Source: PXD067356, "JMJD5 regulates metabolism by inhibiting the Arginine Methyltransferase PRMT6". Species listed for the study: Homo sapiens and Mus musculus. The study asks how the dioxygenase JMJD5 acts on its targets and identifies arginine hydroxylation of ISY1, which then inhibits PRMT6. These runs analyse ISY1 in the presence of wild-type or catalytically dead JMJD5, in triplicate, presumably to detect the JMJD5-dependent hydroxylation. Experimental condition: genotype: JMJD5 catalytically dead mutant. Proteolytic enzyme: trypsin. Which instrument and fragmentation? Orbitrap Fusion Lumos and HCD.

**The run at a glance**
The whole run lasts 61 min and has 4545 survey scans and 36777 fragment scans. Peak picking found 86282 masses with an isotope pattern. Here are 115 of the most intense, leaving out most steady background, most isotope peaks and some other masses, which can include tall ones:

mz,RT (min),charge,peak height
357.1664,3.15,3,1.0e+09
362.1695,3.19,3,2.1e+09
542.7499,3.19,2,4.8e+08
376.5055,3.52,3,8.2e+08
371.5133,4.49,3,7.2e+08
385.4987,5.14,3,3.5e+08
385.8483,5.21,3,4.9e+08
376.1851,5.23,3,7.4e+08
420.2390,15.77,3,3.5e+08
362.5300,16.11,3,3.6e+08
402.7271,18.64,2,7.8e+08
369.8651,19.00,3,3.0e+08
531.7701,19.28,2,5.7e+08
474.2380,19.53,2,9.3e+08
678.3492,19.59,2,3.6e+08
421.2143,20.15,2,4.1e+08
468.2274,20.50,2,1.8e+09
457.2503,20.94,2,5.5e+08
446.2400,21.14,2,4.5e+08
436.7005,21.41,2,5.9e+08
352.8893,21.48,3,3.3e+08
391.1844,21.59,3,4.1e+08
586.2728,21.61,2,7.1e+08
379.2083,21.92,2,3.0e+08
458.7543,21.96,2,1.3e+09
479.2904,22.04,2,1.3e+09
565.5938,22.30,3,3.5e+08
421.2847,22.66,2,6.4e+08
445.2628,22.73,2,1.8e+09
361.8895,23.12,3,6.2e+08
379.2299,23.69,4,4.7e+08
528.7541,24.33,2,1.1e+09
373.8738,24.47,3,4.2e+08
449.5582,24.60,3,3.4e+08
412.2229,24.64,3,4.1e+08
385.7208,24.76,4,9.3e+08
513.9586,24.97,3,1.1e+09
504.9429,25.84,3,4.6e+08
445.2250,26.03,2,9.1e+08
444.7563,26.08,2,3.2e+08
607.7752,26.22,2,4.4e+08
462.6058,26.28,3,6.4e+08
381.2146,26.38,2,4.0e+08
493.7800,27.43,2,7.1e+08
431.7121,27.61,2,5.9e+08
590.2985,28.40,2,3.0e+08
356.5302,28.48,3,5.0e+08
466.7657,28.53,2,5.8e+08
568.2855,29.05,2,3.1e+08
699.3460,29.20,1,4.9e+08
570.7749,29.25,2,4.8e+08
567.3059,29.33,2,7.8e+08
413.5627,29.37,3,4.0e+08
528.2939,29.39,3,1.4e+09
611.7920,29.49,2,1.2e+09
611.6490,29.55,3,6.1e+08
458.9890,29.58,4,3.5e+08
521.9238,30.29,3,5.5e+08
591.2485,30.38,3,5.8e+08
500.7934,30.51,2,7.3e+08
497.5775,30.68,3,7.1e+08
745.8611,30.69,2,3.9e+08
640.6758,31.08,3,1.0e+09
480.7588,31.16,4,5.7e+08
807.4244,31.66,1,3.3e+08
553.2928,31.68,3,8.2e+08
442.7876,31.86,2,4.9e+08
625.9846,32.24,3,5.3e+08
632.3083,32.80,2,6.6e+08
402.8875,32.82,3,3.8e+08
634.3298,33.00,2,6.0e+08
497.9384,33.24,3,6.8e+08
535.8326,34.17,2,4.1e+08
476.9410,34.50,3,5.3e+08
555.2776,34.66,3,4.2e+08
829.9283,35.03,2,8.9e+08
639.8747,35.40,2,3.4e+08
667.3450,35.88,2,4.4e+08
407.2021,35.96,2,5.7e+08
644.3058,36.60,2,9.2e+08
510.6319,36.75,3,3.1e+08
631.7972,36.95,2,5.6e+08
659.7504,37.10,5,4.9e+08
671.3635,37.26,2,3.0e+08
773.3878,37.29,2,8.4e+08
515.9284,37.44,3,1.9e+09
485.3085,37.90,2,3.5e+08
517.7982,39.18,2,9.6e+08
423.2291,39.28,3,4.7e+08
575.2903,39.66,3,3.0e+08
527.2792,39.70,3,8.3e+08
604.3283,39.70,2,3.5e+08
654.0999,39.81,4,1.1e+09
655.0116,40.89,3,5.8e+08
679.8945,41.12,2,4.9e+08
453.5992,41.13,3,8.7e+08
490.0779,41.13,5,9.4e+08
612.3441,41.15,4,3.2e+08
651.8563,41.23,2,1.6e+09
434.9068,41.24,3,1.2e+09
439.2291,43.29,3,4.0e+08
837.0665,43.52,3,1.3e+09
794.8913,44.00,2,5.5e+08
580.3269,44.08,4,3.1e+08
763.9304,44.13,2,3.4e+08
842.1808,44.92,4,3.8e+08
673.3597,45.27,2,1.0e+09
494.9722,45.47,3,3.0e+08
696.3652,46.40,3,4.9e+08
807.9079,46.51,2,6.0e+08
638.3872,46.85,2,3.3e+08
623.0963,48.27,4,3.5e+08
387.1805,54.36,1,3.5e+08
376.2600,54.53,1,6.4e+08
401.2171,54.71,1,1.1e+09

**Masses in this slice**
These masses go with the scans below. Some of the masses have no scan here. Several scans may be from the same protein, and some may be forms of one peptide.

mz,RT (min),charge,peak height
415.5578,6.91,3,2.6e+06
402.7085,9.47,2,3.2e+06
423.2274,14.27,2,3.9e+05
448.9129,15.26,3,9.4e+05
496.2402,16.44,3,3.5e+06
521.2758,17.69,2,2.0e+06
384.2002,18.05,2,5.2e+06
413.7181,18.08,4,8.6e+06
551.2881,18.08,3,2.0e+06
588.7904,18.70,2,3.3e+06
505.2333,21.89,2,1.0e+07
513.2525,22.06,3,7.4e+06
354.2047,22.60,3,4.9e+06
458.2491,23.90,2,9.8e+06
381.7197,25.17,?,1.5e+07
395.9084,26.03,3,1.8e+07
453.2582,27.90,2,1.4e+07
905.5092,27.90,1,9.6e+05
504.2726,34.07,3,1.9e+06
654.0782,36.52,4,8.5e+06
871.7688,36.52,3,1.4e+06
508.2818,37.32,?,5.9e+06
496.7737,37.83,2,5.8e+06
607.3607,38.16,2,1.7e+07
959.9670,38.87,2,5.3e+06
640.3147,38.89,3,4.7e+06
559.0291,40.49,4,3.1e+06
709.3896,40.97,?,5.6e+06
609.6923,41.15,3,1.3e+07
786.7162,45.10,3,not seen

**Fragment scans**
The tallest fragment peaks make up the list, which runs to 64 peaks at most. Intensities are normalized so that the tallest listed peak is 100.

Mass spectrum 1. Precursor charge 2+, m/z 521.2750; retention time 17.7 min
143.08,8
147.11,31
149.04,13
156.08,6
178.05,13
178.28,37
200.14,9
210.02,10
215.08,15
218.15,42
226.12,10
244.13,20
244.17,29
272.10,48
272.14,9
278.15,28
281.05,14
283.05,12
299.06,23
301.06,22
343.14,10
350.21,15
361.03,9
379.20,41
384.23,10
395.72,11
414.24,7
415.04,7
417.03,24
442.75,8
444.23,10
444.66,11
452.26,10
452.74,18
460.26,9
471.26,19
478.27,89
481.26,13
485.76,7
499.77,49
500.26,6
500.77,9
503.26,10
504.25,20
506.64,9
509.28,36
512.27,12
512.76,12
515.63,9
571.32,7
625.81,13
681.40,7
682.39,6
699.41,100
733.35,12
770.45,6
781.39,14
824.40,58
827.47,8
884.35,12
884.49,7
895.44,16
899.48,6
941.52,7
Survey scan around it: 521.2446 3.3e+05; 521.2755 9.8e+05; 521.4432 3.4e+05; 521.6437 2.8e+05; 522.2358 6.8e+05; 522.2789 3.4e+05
Candidates: {"(+43.01)-GGGGAPLRDAK": 0.90}
From: Centrosome and spindle pole-associated protein 1 (CSPP1, Q1MSJ5)
Matched peaks:
147.11: y1+
200.14: y2-H2O+
215.08: b3+
218.15: y2+
226.12: int GAP
272.10: b4+
343.14: b5+
350.21: y6++
414.24: y8++
442.75: y9++
471.26: y10++
512.27: p-H2O++
512.76: p-NH3++
681.40: y6-H2O+
682.39: y6-NH3+
699.41: y6+
770.45: y7+
824.40: b9+
827.47: y8+
884.49: y9+
895.44: b10+
941.52: y10+

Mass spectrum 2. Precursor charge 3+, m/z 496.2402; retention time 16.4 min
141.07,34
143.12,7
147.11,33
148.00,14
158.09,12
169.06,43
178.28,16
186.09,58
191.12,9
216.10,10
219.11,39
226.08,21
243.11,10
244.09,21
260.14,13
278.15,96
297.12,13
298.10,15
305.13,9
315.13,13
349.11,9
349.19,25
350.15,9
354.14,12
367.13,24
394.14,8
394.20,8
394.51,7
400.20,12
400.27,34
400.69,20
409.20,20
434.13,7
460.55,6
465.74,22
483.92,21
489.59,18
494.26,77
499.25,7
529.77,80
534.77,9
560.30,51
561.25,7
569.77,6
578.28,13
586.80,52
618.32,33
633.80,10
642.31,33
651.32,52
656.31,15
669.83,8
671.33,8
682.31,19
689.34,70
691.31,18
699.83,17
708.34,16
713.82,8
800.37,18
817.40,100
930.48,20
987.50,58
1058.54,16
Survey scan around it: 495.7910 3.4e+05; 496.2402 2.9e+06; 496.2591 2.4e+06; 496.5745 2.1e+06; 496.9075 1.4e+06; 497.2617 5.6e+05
Candidates: {"ANENAGLQEC(+57.02)PRK": 0.99}
From: Protein fantom (RPGRIP1L, Q68CZ1)
Matched peaks:
147.11: y1+
158.09: a2+
169.06: b2-NH3+
186.09: b2+
216.10: int NE-CO
226.08: int NE-H2O
243.11: int NAG
244.09: int NE
297.12: b3-H2O+
298.10: b3-NH3+
315.13: b3+
400.20: y6-H2O++
400.27: y3+
400.69: y6-NH3++
409.20: y6++
465.74: y7++
494.26: y8++
529.77: y9++
560.30: y4+
578.28: y10-NH3++
586.80: y10++
642.31: y11-H2O++
651.32: y11++
671.33: y5-H2O+
689.34: y5+
699.83: y12-NH3++
708.34: y12++
800.37: y6-NH3+
817.40: y6+
930.48: y7+
987.50: y8+
1058.54: y9+

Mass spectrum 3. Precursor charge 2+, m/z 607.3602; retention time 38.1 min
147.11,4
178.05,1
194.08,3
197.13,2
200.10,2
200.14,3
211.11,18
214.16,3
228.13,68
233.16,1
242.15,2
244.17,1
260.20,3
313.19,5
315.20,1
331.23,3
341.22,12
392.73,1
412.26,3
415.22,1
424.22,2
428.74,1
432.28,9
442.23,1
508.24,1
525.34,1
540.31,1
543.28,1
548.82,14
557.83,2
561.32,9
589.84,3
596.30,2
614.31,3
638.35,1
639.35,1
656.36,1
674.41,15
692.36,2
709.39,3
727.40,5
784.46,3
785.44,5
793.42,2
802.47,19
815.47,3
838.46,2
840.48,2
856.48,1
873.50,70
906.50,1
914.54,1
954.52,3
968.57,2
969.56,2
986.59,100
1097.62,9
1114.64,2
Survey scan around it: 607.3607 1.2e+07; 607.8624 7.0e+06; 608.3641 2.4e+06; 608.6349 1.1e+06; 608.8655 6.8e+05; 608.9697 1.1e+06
Candidates: {"VQIAQLETALK": 0.99}
From: Protein fantom (RPGRIP1L, Q68CZ1)
Matched peaks:
147.11: y1+
200.10: int AQ
200.14: a2+
211.11: b2-NH3+
214.16: int QI-CO
228.13: b2+
242.15: int QI
260.20: y2+
313.19: int QIA
331.23: y3+
341.22: b3+
392.73: y7-H2O++
412.26: b4+
415.22: int LETA
428.74: y8-NH3++
432.28: y4+
442.23: int AQLE
540.31: b5+
548.82: y10-H2O++
557.83: y10++
561.32: y5+
674.41: y6+
784.46: y7-H2O+
785.44: y7-NH3+
802.47: y7+
856.48: y8-NH3+
873.50: y8+
954.52: b9+
968.57: y9-H2O+
969.56: y9-NH3+
986.59: y9+
1097.62: y10-NH3+
1114.64: y10+

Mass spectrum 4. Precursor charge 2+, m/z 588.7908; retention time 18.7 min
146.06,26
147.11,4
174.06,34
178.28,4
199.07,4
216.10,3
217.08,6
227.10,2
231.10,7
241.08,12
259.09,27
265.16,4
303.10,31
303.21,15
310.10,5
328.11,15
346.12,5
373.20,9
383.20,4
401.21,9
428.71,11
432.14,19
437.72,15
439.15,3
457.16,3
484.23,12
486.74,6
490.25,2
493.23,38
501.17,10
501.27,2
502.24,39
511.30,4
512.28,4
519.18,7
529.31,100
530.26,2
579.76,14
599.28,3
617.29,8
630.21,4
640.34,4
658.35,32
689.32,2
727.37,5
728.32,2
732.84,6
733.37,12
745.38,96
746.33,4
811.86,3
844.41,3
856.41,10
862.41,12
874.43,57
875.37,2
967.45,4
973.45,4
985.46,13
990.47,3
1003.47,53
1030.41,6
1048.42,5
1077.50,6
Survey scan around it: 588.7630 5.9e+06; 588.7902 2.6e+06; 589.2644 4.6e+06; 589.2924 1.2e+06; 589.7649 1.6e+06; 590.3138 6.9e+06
Candidates: {"VSQEGSVDEVK": 0.90}
From: Protein fantom (RPGRIP1L, Q68CZ1)
Matched peaks:
147.11: y1+
486.74: y9-H2O++
490.25: y4+
530.26: y10-H2O++
733.37: y7+
844.41: y8-H2O+
862.41: y8+
973.45: y9-NH3+
990.47: y9+
1077.50: y10+

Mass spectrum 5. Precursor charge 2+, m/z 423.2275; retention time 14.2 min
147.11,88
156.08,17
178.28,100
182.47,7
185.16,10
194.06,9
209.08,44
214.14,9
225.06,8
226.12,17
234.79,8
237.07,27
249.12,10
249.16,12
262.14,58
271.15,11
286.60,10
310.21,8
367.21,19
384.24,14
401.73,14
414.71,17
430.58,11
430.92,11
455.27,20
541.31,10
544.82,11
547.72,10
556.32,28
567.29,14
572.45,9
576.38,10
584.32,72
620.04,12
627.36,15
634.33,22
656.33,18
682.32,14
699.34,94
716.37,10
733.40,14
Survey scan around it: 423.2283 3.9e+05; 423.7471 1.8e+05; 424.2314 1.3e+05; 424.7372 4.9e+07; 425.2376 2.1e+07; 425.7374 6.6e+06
Candidates: {"(+43.01)-ARLAEDK": 0.85}
From: Centrosome and spindle pole-associated protein 1 (CSPP1, Q1MSJ5) (or a close relative)
Matched peaks:
147.11: y1+
262.14: y2+
271.15: b2+
367.21: b3-NH3+
384.24: b3+
414.71: p-NH3++
455.27: b4+
556.32: a5+
567.29: b5-NH3+
584.32: b5+
682.32: b6-NH3+
699.34: b6+

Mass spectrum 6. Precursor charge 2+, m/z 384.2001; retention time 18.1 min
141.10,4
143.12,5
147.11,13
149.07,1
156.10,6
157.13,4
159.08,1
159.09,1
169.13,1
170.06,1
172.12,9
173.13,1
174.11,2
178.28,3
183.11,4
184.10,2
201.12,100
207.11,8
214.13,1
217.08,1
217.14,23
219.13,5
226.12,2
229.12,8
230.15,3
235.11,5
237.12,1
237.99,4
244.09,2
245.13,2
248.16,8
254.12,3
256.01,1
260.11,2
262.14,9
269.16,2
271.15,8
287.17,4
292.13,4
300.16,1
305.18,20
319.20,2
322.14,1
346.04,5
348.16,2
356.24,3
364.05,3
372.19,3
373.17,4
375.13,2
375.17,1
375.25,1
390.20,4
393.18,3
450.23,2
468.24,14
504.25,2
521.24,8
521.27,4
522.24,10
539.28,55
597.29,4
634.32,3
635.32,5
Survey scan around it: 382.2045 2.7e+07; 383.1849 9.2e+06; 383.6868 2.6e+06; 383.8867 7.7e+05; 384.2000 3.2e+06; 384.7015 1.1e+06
Candidates: {"DIAYGTK": 0.95}
From: Protein fantom (RPGRIP1L, Q68CZ1) (or a close relative)
Matched peaks:
147.11: y1+
159.08: int GT
201.12: a2+
207.11: int AY-CO
229.12: b2+
230.15: y2-H2O+
235.11: int AY
248.16: y2+
287.17: y3-H2O+
292.13: int AYG
300.16: b3+
305.18: y3+
322.14: int YGT
393.18: int AYGT
450.23: y4-H2O+
468.24: y4+
521.27: y5-H2O+
539.28: y5+

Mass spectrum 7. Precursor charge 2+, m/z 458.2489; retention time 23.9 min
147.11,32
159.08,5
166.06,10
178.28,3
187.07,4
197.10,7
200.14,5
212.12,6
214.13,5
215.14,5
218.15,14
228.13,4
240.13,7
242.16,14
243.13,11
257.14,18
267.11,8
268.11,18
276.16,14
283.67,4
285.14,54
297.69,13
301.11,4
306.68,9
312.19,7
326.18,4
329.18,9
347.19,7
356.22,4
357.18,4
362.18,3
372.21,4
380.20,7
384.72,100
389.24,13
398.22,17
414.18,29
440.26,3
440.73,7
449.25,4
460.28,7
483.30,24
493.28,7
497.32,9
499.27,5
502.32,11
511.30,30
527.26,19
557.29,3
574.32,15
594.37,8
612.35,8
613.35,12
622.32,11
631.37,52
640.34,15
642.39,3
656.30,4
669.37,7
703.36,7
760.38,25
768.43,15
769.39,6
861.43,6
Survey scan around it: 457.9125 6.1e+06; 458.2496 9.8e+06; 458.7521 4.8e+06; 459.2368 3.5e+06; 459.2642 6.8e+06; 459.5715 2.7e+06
Candidates: {"FHEILEK": 0.99}
From: Protein fantom (RPGRIP1L, Q68CZ1)
Matched peaks:
147.11: y1+
215.14: int EI-CO
243.13: int EI
257.14: a2+
267.11: int HE
276.16: y2+
285.14: b2+
356.22: int EIL
362.18: int HEI-H2O
380.20: int HEI
384.72: y6++
389.24: y3+
414.18: b3+
449.25: p-H2O++
493.28: int HEIL
499.27: a4+
502.32: y4+
527.26: b4+
613.35: y5-H2O+
631.37: y5+
640.34: b5+
768.43: y6+
769.39: b6+
Probably mixed in: GRPSLTGENLEAK (3+, m/z 457.91): b2+ 214.13, y2+ 218.15, y3+ 347.19, b4+ 398.22, y4+ 460.28, b5+ 511.30, y5+ 574.32, b6+ 612.35, b7+ 669.37, y6+ 703.36, y7+ 760.38, y8+ 861.43

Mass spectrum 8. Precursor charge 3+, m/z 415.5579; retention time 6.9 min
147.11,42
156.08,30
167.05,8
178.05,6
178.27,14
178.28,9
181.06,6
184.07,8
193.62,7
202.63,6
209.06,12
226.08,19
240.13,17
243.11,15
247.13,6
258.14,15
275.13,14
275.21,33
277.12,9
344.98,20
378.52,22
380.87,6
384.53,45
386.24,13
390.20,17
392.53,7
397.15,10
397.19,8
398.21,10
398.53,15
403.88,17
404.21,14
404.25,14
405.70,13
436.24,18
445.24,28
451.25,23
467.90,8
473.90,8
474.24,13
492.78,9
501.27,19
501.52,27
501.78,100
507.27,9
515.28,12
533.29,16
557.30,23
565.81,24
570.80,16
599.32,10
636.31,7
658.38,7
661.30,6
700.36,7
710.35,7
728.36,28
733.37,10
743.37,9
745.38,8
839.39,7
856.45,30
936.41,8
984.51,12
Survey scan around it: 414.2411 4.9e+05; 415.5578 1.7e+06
Candidates: {"NQLRAEEEKK": 0.99}
From: Centrosome and spindle pole-associated protein 1 (CSPP1, Q1MSJ5)
Matched peaks:
147.11: y1+
193.62: y3-H2O++
202.63: y3++
226.08: b2-NH3+
243.11: b2+
258.14: y4-H2O++
275.21: y2+
386.24: y3-H2O+
404.25: y3+
436.24: y7-H2O++
445.24: y7++
492.78: y8-H2O++
501.78: y8++
515.28: y4-H2O+
533.29: y4+
557.30: y9-NH3++
565.81: y9++
733.37: y6+

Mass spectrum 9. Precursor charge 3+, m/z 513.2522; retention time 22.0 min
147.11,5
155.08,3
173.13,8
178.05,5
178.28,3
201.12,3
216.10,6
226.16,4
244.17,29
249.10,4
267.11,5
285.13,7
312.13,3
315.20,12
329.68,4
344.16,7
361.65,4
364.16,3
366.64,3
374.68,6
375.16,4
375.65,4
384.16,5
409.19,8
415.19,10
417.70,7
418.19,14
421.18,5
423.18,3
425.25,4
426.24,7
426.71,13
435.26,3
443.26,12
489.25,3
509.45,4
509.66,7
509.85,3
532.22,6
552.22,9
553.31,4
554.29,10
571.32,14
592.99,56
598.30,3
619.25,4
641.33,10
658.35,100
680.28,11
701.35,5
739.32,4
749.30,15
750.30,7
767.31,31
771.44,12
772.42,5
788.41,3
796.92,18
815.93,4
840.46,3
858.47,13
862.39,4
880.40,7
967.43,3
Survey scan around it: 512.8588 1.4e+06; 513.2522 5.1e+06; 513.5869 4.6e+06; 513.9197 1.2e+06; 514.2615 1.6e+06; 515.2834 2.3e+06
Candidates: {"GPEHMQSLSQQAPK": 0.99}
From: Protein fantom (RPGRIP1L, Q68CZ1)
Matched peaks:
147.11: y1+
155.08: b2+
173.13: int SL-CO
201.12: int SL
216.10: int QS
226.16: y2-H2O+
244.17: y2+
249.10: int EH-H2O
267.11: int EH
315.20: y3+
329.68: y6++
344.16: int SQQ
364.16: int PEH
375.16: b7-H2O++
375.65: b7-NH3++
384.16: b7++
415.19: int SQQA
421.18: b4+
425.25: y4-H2O+
426.24: y4-NH3+
443.26: y4+
552.22: b5+
554.29: y5-NH3+
571.32: y5+
641.33: y6-NH3+
658.35: y6+
680.28: b6+
739.32: a7+
749.30: b7-H2O+
767.31: b7+
771.44: y7+
840.46: y8-H2O+
858.47: y8+
862.39: b8-H2O+
880.40: b8+
967.43: b9+

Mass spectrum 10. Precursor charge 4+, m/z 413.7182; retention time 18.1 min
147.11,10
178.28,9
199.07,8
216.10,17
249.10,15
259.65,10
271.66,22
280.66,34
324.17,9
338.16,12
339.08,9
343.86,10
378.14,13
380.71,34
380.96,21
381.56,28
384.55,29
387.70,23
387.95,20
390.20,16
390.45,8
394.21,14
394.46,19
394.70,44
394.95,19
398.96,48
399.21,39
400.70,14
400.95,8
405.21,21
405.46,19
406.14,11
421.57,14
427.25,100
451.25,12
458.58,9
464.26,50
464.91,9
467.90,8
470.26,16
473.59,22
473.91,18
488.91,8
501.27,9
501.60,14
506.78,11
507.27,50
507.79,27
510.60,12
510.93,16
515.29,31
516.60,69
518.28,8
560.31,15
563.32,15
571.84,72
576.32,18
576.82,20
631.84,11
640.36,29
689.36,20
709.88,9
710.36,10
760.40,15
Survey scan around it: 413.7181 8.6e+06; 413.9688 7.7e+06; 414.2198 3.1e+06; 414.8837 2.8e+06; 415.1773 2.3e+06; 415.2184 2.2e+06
Candidates: {"NEEHIRLAEERQK": 0.99}
From: Centrosome and spindle pole-associated protein 1 (CSPP1, Q1MSJ5)
Matched peaks:
147.11: y1+
216.10: a2+
271.66: y4-H2O++
280.66: y4++
343.86: y8+++
380.71: y6++
381.56: y9+++
427.25: y10+++
470.26: y11+++
506.78: y8-NH3++
515.29: y8++
560.31: y4+
563.32: y9-NH3++
571.84: y9++
640.36: y10++
689.36: y5+
760.40: y6+

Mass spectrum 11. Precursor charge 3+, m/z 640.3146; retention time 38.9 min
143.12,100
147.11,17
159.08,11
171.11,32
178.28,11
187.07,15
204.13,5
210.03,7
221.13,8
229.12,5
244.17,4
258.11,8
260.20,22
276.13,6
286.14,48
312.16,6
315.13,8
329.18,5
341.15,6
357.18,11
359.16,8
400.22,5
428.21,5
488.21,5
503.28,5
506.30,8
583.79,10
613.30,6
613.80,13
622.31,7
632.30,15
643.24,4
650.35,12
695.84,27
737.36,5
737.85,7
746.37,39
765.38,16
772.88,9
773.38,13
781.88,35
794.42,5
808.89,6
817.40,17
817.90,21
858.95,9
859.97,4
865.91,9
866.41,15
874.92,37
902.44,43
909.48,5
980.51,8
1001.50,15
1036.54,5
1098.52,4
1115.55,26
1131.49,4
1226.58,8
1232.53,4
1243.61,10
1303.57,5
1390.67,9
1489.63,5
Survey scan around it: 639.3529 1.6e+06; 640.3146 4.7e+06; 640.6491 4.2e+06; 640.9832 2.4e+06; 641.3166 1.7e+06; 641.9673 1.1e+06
Candidates: {"GLDAATFQNVHDFNELK": 0.99}
From: Centrosome and spindle pole-associated protein 1 (CSPP1, Q1MSJ5)
Matched peaks:
143.12: a2+
147.11: y1+
159.08: int DA-CO
171.11: b2+
187.07: int DA
229.12: int LD
258.11: int DAA
260.20: y2+
276.13: int FQ
286.14: b3+
329.18: a4+
357.18: b4+
359.16: int DAAT
400.22: a5+
428.21: b5+
503.28: y4+
613.30: y10-H2O++
613.80: y10-NH3++
622.31: y10++
650.35: y5+
695.84: y11++
737.36: y12-H2O++
737.85: y12-NH3++
746.37: y12++
765.38: y6+
772.88: y13-H2O++
773.38: y13-NH3++
781.88: y13++
808.89: y14-NH3++
817.40: y14++
817.90: y14++ iso1
865.91: y15-H2O++
866.41: y15-NH3++
874.92: y15++
902.44: y7+
1001.50: y8+
1098.52: y9-NH3+
1115.55: y9+
1226.58: y10-NH3+
1243.61: y10+
1390.67: y11+

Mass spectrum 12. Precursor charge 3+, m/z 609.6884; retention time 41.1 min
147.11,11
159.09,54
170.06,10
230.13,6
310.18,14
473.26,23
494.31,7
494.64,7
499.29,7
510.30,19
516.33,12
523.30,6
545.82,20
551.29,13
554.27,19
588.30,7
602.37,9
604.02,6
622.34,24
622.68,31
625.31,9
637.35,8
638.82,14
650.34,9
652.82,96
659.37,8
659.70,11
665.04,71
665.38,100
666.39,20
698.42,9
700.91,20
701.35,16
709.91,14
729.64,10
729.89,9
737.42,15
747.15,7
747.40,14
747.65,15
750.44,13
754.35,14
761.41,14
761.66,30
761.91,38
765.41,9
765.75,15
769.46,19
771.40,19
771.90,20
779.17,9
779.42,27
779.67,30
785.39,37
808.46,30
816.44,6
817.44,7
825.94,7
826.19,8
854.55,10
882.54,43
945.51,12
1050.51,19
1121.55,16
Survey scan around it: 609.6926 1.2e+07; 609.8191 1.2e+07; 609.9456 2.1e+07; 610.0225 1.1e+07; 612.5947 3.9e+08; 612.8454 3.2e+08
Candidates: {"LRVTVEALHALQSVYK": 0.99}
From: Protein fantom (RPGRIP1L, Q68CZ1)
Matched peaks:
147.11: y1+
310.18: y2+
473.26: y8++
510.30: b9++
545.82: b10++
602.37: b11++
604.02: p-NH3+++
666.39: b12++
698.42: b6+
700.91: b13-H2O++
709.91: b13++
737.42: y6+
750.44: b14-H2O++
769.46: b7+
808.46: y7+
854.55: a8+
882.54: b8+
945.51: y8+

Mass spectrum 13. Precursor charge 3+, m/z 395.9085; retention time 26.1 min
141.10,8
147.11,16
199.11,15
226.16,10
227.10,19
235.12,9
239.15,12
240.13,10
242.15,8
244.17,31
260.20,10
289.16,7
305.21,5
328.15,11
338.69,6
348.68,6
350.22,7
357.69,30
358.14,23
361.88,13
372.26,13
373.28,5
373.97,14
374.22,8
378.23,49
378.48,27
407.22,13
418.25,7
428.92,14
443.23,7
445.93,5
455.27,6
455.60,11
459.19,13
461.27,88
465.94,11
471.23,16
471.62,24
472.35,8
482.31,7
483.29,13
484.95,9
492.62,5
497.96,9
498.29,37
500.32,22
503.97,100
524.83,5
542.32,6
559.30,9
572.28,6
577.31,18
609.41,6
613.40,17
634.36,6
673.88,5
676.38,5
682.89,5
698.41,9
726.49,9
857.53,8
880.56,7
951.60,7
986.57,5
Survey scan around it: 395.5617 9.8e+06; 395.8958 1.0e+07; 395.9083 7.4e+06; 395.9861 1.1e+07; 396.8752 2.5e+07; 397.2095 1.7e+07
Candidates: {"HPAGTIHVILK": 0.99}
From: Protein fantom (RPGRIP1L, Q68CZ1)
Matched peaks:
147.11: y1+
235.12: b2+
260.20: y2+
289.16: b6++
305.21: y5++
348.68: b7-H2O++
350.22: y10+++
357.69: b7++
373.28: y3+
407.22: b8++
472.35: y4+
524.83: y10++
559.30: b6-H2O+
577.31: b6+
609.41: y5+
880.56: y8+
951.60: y9+
Probably mixed in: TPEMIIQKPK (3+, m/z 395.56): b2+ 199.11, y2+ 244.17, b3+ 328.15, y3+ 372.26, b4+ 459.19, y4+ 500.32, b5+ 572.28, y5+ 613.40, y6+ 726.49, y7+ 857.53, y8+ 986.57

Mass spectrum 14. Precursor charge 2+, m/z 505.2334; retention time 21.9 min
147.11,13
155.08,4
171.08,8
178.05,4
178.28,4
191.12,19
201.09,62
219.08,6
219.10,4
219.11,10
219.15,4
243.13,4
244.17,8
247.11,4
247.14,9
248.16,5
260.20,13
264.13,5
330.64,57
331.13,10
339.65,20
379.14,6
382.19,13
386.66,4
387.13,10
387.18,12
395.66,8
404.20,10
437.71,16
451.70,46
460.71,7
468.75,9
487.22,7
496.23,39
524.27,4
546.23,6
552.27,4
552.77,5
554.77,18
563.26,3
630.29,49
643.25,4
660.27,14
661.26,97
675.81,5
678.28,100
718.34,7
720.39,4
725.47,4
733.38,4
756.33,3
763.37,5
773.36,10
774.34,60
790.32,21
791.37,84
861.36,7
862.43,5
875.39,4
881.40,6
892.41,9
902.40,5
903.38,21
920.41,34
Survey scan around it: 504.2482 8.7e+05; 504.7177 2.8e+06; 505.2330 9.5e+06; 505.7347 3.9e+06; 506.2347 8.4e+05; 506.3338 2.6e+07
Candidates: {"QYRDDLEA": 0.99}
From: Protein fantom (RPGRIP1L, Q68CZ1)
Matched peaks:
201.09: y2-H2O+
219.10: y2+
243.13: int LE
264.13: a2+
330.64: b5-H2O++
331.13: b5-NH3++
339.65: b5++
387.18: b6-H2O++
451.70: b7-H2O++
460.71: b7++
496.23: p-H2O++
546.23: b4-NH3+
563.26: b4+
660.27: b5-H2O+
661.26: b5-NH3+
678.28: b5+
718.34: y6+
763.37: a6+
773.36: b6-H2O+
774.34: b6-NH3+
791.37: b6+
881.40: y7+
892.41: a7+
902.40: b7-H2O+
903.38: b7-NH3+
920.41: b7+

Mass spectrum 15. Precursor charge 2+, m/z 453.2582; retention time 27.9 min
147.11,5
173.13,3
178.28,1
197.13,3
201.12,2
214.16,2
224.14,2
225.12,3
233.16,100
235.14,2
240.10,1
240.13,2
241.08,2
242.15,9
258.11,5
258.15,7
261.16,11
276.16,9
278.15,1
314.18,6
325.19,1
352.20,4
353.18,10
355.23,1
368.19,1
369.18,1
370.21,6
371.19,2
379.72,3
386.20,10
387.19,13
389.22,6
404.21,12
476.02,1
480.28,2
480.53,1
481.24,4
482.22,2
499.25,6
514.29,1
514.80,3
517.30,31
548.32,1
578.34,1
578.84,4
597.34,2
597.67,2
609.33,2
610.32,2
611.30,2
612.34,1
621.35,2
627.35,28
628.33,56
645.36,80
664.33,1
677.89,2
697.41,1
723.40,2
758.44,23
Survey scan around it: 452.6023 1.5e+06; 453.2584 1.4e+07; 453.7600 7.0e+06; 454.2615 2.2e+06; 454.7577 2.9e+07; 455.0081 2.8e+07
Candidates: {"FIQLQEK": 0.99}
From: Protein fantom (RPGRIP1L, Q68CZ1) (or a close relative)
Matched peaks:
147.11: y1+
214.16: int IQ-CO
233.16: a2+
240.10: int QE-H2O
242.15: int IQ
258.11: int QE
258.15: y2-H2O+
261.16: b2+
276.16: y2+
314.18: y5-H2O++
353.18: int LQE-H2O
355.23: int IQL
370.21: int QLQ
371.19: int LQE
379.72: y6++
386.20: y3-H2O+
387.19: y3-NH3+
389.22: b3+
404.21: y3+
499.25: int QLQE
517.30: y4+
627.35: y5-H2O+
628.33: y5-NH3+
645.36: y5+
758.44: y6+

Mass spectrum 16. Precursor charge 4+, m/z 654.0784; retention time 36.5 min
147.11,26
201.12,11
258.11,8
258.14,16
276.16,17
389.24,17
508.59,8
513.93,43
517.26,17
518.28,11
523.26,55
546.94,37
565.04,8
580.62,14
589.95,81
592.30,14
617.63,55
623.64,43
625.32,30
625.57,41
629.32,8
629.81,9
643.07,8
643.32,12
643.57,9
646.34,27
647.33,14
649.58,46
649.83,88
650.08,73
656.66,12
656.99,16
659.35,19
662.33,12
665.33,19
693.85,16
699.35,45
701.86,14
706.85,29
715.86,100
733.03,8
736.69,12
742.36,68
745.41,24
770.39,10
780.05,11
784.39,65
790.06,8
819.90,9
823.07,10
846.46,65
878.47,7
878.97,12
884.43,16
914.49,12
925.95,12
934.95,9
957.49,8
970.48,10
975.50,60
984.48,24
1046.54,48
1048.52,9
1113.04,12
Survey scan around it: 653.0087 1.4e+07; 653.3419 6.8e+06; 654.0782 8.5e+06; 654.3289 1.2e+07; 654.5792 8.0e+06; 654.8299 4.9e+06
Candidates: {"DLERSMRELQATHAETVQELEK": 0.99}
From: Protein fantom (RPGRIP1L, Q68CZ1)
Matched peaks:
147.11: y1+
201.12: a2+
258.11: int QE
258.14: y2-H2O+
276.16: y2+
389.24: y3+
518.28: y4+
523.26: b13+++
546.94: b14+++
589.95: b15+++
592.30: y10++
623.64: b16+++
625.32: y21++++
625.57: y21++++ iso1
629.32: y5-NH3+
629.81: b10++
646.34: y5+
649.58: p-H2O++++
649.83: p-NH3++++
650.08: p-NH3++++ iso1
656.66: b17+++
656.99: b17+++ iso1
665.33: b11++
699.35: b18+++
706.85: b12-H2O++
715.86: b12++
745.41: y6+
780.05: b20+++
784.39: b13++
819.90: b14++
823.07: b21+++
846.46: y7+
884.43: b15++
925.95: b16-H2O++
934.95: b16++
957.49: y8-H2O+
975.50: y8+
984.48: b17++
1046.54: y9+
1048.52: b18++
1113.04: b19++

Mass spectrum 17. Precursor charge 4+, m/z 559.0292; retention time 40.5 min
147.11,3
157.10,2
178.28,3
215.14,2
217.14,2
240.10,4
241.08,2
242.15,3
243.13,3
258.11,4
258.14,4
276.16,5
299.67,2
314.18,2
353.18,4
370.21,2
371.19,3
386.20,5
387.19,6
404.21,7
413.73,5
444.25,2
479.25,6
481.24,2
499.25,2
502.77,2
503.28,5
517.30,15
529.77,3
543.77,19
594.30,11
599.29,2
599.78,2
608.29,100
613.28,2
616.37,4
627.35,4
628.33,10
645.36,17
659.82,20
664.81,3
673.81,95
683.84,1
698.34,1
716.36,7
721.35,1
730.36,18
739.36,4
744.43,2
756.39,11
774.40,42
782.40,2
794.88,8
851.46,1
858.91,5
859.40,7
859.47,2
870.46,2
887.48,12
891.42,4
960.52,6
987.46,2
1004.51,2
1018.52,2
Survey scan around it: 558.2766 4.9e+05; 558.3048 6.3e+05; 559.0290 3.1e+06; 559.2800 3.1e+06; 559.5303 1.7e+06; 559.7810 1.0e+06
Candidates: {"RLGRDVEMEEMIEQLQEK": 0.99}
From: Protein fantom (RPGRIP1L, Q68CZ1)
Matched peaks:
147.11: y1+
215.14: int IE-CO
240.10: int EQ-H2O
242.15: int QL
243.13: int IE
258.11: int EQ
258.14: y2-H2O+
276.16: y2+
299.67: b5++
314.18: y5-H2O++
353.18: int IEQ-H2O
370.21: int QLQ
371.19: int IEQ
386.20: y3-H2O+
387.19: y3-NH3+
404.21: y3+
413.73: b7++
444.25: y7++
479.25: b8++
499.25: int EQLQ
517.30: y4+
543.77: b9++
599.29: b10-H2O++
599.78: b10-NH3++
608.29: b10++
627.35: y5-H2O+
628.33: y5-NH3+
645.36: y5+
664.81: b11-H2O++
673.81: b11++
721.35: b12-H2O++
730.36: b12++
756.39: y6-H2O+
774.40: y6+
794.88: b13++
858.91: b14++
859.40: b14++ iso1
870.46: y7-NH3+
887.48: y7+
1018.52: y8+

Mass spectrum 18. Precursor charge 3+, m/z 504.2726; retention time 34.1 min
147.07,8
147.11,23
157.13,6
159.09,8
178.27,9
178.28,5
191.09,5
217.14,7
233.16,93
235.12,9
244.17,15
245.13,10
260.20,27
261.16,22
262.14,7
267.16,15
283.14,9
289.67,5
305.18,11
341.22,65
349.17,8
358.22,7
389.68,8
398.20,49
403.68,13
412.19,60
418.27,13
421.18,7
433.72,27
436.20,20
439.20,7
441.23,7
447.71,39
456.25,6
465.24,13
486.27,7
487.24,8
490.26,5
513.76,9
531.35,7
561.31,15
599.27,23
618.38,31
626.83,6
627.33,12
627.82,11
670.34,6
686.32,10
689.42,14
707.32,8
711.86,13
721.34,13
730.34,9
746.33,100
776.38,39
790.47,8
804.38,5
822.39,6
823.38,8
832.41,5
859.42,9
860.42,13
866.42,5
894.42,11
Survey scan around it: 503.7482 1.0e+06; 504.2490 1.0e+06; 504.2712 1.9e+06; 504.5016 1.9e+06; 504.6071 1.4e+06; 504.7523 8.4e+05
Candidates: {"SGRIFC(+57.02)TASLIGTK": 0.90}
From: Protein fantom (RPGRIP1L, Q68CZ1)
Matched peaks:
147.11: y1+
305.18: y3+
418.27: y4+
531.35: y5+
561.31: b5+
618.38: y6+
689.42: y7+
721.34: b6+
790.47: y8+
804.38: b7-H2O+
822.39: b7+

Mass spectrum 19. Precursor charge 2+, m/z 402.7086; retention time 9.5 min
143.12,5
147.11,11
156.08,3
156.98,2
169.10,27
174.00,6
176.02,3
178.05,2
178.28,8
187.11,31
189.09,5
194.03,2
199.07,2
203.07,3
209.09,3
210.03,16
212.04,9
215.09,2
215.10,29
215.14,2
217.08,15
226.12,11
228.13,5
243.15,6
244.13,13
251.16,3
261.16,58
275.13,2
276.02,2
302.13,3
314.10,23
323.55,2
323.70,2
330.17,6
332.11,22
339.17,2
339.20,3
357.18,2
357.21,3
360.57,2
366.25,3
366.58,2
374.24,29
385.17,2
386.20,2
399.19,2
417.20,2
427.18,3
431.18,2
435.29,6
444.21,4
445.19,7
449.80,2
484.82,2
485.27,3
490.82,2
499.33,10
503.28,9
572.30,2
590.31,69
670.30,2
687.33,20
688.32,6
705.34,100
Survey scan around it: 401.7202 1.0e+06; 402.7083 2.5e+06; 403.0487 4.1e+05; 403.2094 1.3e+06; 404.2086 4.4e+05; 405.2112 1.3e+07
Candidates: {"VDSEINK": 0.99}
From: Protein fantom (RPGRIP1L, Q68CZ1)
Matched peaks:
147.11: y1+
187.11: a2+
189.09: int SE-CO
199.07: int SE-H2O
203.07: int DS
215.10: b2+
217.08: int SE
228.13: int IN
243.15: y2-H2O+
244.13: y2-NH3+
261.16: y2+
302.13: b3+
314.10: int DSE-H2O
330.17: int SEI
332.11: int DSE
339.17: int EIN-H2O
357.18: int EIN
357.21: y3-NH3+
374.24: y3+
431.18: b4+
444.21: int SEIN
445.19: int DSEI
485.27: y4-H2O+
503.28: y4+
572.30: y5-H2O+
590.31: y5+
687.33: y6-H2O+
688.32: y6-NH3+
705.34: y6+

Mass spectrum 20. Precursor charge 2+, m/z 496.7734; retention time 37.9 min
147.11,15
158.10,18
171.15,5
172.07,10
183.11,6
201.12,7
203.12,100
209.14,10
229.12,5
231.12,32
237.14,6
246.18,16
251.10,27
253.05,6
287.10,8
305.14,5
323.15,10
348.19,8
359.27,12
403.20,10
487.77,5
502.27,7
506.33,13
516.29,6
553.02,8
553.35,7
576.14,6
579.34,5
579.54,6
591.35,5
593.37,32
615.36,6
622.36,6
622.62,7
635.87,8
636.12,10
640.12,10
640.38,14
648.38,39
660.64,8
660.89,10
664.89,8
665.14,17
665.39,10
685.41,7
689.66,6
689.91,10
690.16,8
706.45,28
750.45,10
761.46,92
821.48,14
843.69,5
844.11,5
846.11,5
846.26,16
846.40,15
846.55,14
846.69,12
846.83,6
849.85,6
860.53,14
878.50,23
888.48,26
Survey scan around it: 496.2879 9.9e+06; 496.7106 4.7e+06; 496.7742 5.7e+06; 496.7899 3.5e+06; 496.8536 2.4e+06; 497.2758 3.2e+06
Candidates: {"NGDLSFLVK": 0.99}
From: Protein fantom (RPGRIP1L, Q68CZ1)
Matched peaks:
147.11: y1+
172.07: b2+
246.18: y2+
287.10: b3+
359.27: y3+
487.77: p-H2O++
506.33: y4+
593.37: y5+
706.45: y6+
821.48: y7+
878.50: y8+
Probably mixed in: MVIGTMLVK (2+, m/z 496.29): b2+ 231.12, b5+ 502.27, y5+ 591.35, y6+ 648.38, y7+ 761.46, y8+ 860.53

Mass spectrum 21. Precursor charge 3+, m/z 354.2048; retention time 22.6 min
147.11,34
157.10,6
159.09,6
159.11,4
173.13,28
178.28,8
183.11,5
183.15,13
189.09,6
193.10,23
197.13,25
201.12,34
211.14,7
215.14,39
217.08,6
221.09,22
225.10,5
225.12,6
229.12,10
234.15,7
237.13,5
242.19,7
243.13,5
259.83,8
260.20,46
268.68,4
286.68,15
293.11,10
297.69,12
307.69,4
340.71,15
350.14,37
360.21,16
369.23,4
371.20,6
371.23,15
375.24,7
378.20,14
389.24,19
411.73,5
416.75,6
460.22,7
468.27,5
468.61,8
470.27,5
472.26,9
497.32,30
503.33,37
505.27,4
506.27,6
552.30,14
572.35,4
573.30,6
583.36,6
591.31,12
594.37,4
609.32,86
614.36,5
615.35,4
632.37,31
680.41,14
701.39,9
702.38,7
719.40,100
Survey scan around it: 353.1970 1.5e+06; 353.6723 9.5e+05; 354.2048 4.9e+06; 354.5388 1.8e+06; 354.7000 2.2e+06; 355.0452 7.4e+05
Candidates: {"VELSESRLK": 0.99}
From: DNA replication licensing factor MCM3 (MCM3, P25205)
Matched peaks:
147.11: y1+
201.12: a2+
229.12: b2+
242.19: y2-H2O+
260.20: y2+
307.69: y5-H2O++
360.21: y6++
416.75: y7++
460.22: int SESR
472.26: y8-H2O++
503.33: y4+
614.36: y5-H2O+
615.35: y5-NH3+
632.37: y5+
701.39: y6-H2O+
702.38: y6-NH3+
719.40: y6+

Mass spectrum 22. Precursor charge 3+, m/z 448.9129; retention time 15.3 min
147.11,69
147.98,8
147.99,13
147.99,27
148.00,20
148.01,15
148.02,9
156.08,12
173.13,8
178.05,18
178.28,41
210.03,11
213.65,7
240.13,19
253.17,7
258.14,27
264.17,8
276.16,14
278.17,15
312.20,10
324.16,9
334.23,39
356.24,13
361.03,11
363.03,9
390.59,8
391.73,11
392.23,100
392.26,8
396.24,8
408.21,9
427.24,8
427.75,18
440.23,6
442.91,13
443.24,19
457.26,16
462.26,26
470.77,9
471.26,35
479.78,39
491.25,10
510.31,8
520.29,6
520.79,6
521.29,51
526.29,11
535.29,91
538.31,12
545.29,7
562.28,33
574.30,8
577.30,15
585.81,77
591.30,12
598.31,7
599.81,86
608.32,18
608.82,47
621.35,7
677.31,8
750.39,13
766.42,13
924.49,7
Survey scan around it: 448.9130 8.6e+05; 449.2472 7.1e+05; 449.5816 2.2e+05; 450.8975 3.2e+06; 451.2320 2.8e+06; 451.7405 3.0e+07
Candidates: {"LRRELDASQEK": 0.99}
From: Neuron navigator 2 (NAV2, Q8IVL1)
Matched peaks:
147.11: y1+
213.65: b3++
253.17: b2-NH3+
258.14: y2-H2O+
276.16: y2+
278.17: b4++
392.23: b6++
427.75: b7++
442.91: p-H2O+++
443.24: p-NH3+++
462.26: b8-H2O++
471.26: b8++
491.25: y4+
526.29: b9-H2O++
535.29: b9++
538.31: b4-NH3+
562.28: y5+
591.30: b10-NH3++
599.81: b10++
677.31: y6+
766.42: b6-NH3+
924.49: b8-NH3+

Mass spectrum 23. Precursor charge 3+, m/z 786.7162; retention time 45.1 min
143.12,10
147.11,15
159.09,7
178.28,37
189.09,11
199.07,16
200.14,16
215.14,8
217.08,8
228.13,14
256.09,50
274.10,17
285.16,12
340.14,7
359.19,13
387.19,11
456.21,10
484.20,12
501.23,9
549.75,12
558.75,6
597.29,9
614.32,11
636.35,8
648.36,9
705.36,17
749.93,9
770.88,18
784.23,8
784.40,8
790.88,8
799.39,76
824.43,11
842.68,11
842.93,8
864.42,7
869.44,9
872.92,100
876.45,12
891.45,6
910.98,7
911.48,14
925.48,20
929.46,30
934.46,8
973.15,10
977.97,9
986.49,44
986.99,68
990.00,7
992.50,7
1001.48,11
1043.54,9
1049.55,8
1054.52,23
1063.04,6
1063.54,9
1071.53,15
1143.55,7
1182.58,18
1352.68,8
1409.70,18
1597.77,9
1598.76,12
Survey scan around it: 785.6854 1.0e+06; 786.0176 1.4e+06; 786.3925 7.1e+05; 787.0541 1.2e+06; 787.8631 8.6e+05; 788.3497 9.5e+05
Candidates: {"DTGLNLFGMGGLQETSTTRTMK": 0.99}
From: Protein fantom (RPGRIP1L, Q68CZ1)
Matched peaks:
147.11: y1+
189.09: a2+
199.07: b2-H2O+
200.14: int LN-CO
217.08: b2+
228.13: int LN
256.09: b3-H2O+
274.10: b3+
285.16: int GLN
359.19: a4+
387.19: b4+
484.20: b5-NH3+
501.23: b5+
597.29: b6-NH3+
614.32: b6+
636.35: y5+
705.36: y13++
770.88: y14++
790.88: y15-NH3++
799.39: y15++
824.43: y7+
872.92: y16++
925.48: y8+
929.46: y17++
977.97: y18-NH3++
986.49: y18++
986.99: y18++ iso1
1054.52: y9+
1071.53: y20++
1182.58: y10+
1352.68: y12+
1409.70: y13+
1597.77: y15+
1598.76: y15+ iso1

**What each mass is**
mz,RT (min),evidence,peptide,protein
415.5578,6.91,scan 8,NQLRAEEEKK,CSPP1
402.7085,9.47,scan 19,VDSEINK,RPGRIP1L
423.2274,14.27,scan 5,(+43.01)-ARLAEDK,CSPP1 (or a close relative)
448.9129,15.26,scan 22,LRRELDASQEK,NAV2
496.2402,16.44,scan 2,ANENAGLQEC(+57.02)PRK,RPGRIP1L
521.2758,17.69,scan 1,(+43.01)-GGGGAPLRDAK,CSPP1
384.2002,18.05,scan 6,DIAYGTK,RPGRIP1L (or a close relative)
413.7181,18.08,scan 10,NEEHIRLAEERQK,CSPP1
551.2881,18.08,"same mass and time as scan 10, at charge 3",NEEHIRLAEERQK,CSPP1
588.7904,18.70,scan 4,VSQEGSVDEVK,RPGRIP1L
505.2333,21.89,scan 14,QYRDDLEA,RPGRIP1L
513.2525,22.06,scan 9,GPEHMQSLSQQAPK,RPGRIP1L
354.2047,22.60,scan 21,VELSESRLK,MCM3
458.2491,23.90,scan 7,FHEILEK,RPGRIP1L
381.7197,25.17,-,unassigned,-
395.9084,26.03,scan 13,HPAGTIHVILK,RPGRIP1L
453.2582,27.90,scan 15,FIQLQEK,RPGRIP1L (or a close relative)
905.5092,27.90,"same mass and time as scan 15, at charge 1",FIQLQEK,RPGRIP1L (or a close relative)
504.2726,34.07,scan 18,SGRIFC(+57.02)TASLIGTK,RPGRIP1L
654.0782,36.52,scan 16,DLERSMRELQATHAETVQELEK,RPGRIP1L
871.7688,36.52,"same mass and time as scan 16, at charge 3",DLERSMRELQATHAETVQELEK,RPGRIP1L
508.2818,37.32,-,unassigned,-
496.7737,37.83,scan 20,NGDLSFLVK,RPGRIP1L
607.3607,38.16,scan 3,VQIAQLETALK,RPGRIP1L
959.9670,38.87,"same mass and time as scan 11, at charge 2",GLDAATFQNVHDFNELK,CSPP1
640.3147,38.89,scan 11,GLDAATFQNVHDFNELK,CSPP1
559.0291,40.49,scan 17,RLGRDVEMEEMIEQLQEK,RPGRIP1L
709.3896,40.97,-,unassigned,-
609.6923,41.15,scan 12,LRVTVEALHALQSVYK,RPGRIP1L
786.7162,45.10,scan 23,DTGLNLFGMGGLQETSTTRTMK,RPGRIP1L

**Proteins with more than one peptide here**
- Scans 1, 5, 8, 10 and 11: 5 peptides of Centrosome and spindle pole-associated protein 1 (CSPP1, Q1MSJ5). These scans cover residues 50-56, 674-684, 832-844, 928-937 and 1001-1017 of its 1256 residues. 1 of the peptides could also come from a close relative.
- Scans 2, 3, 4, 6, 7, 9, 12, 13, 14, 15, 16, 17, 18, 19, 20 and 23: 16 peptides of Protein fantom (RPGRIP1L, Q68CZ1). These scans cover residues 16-37, 101-118, 164-176, 289-295, 387-397, 474-511, 571-577, 700-720, 762-775, 905-915, 1021-1031 and 1292-1315 of its 1315 residues. 2 of the peptides could also come from a close relative.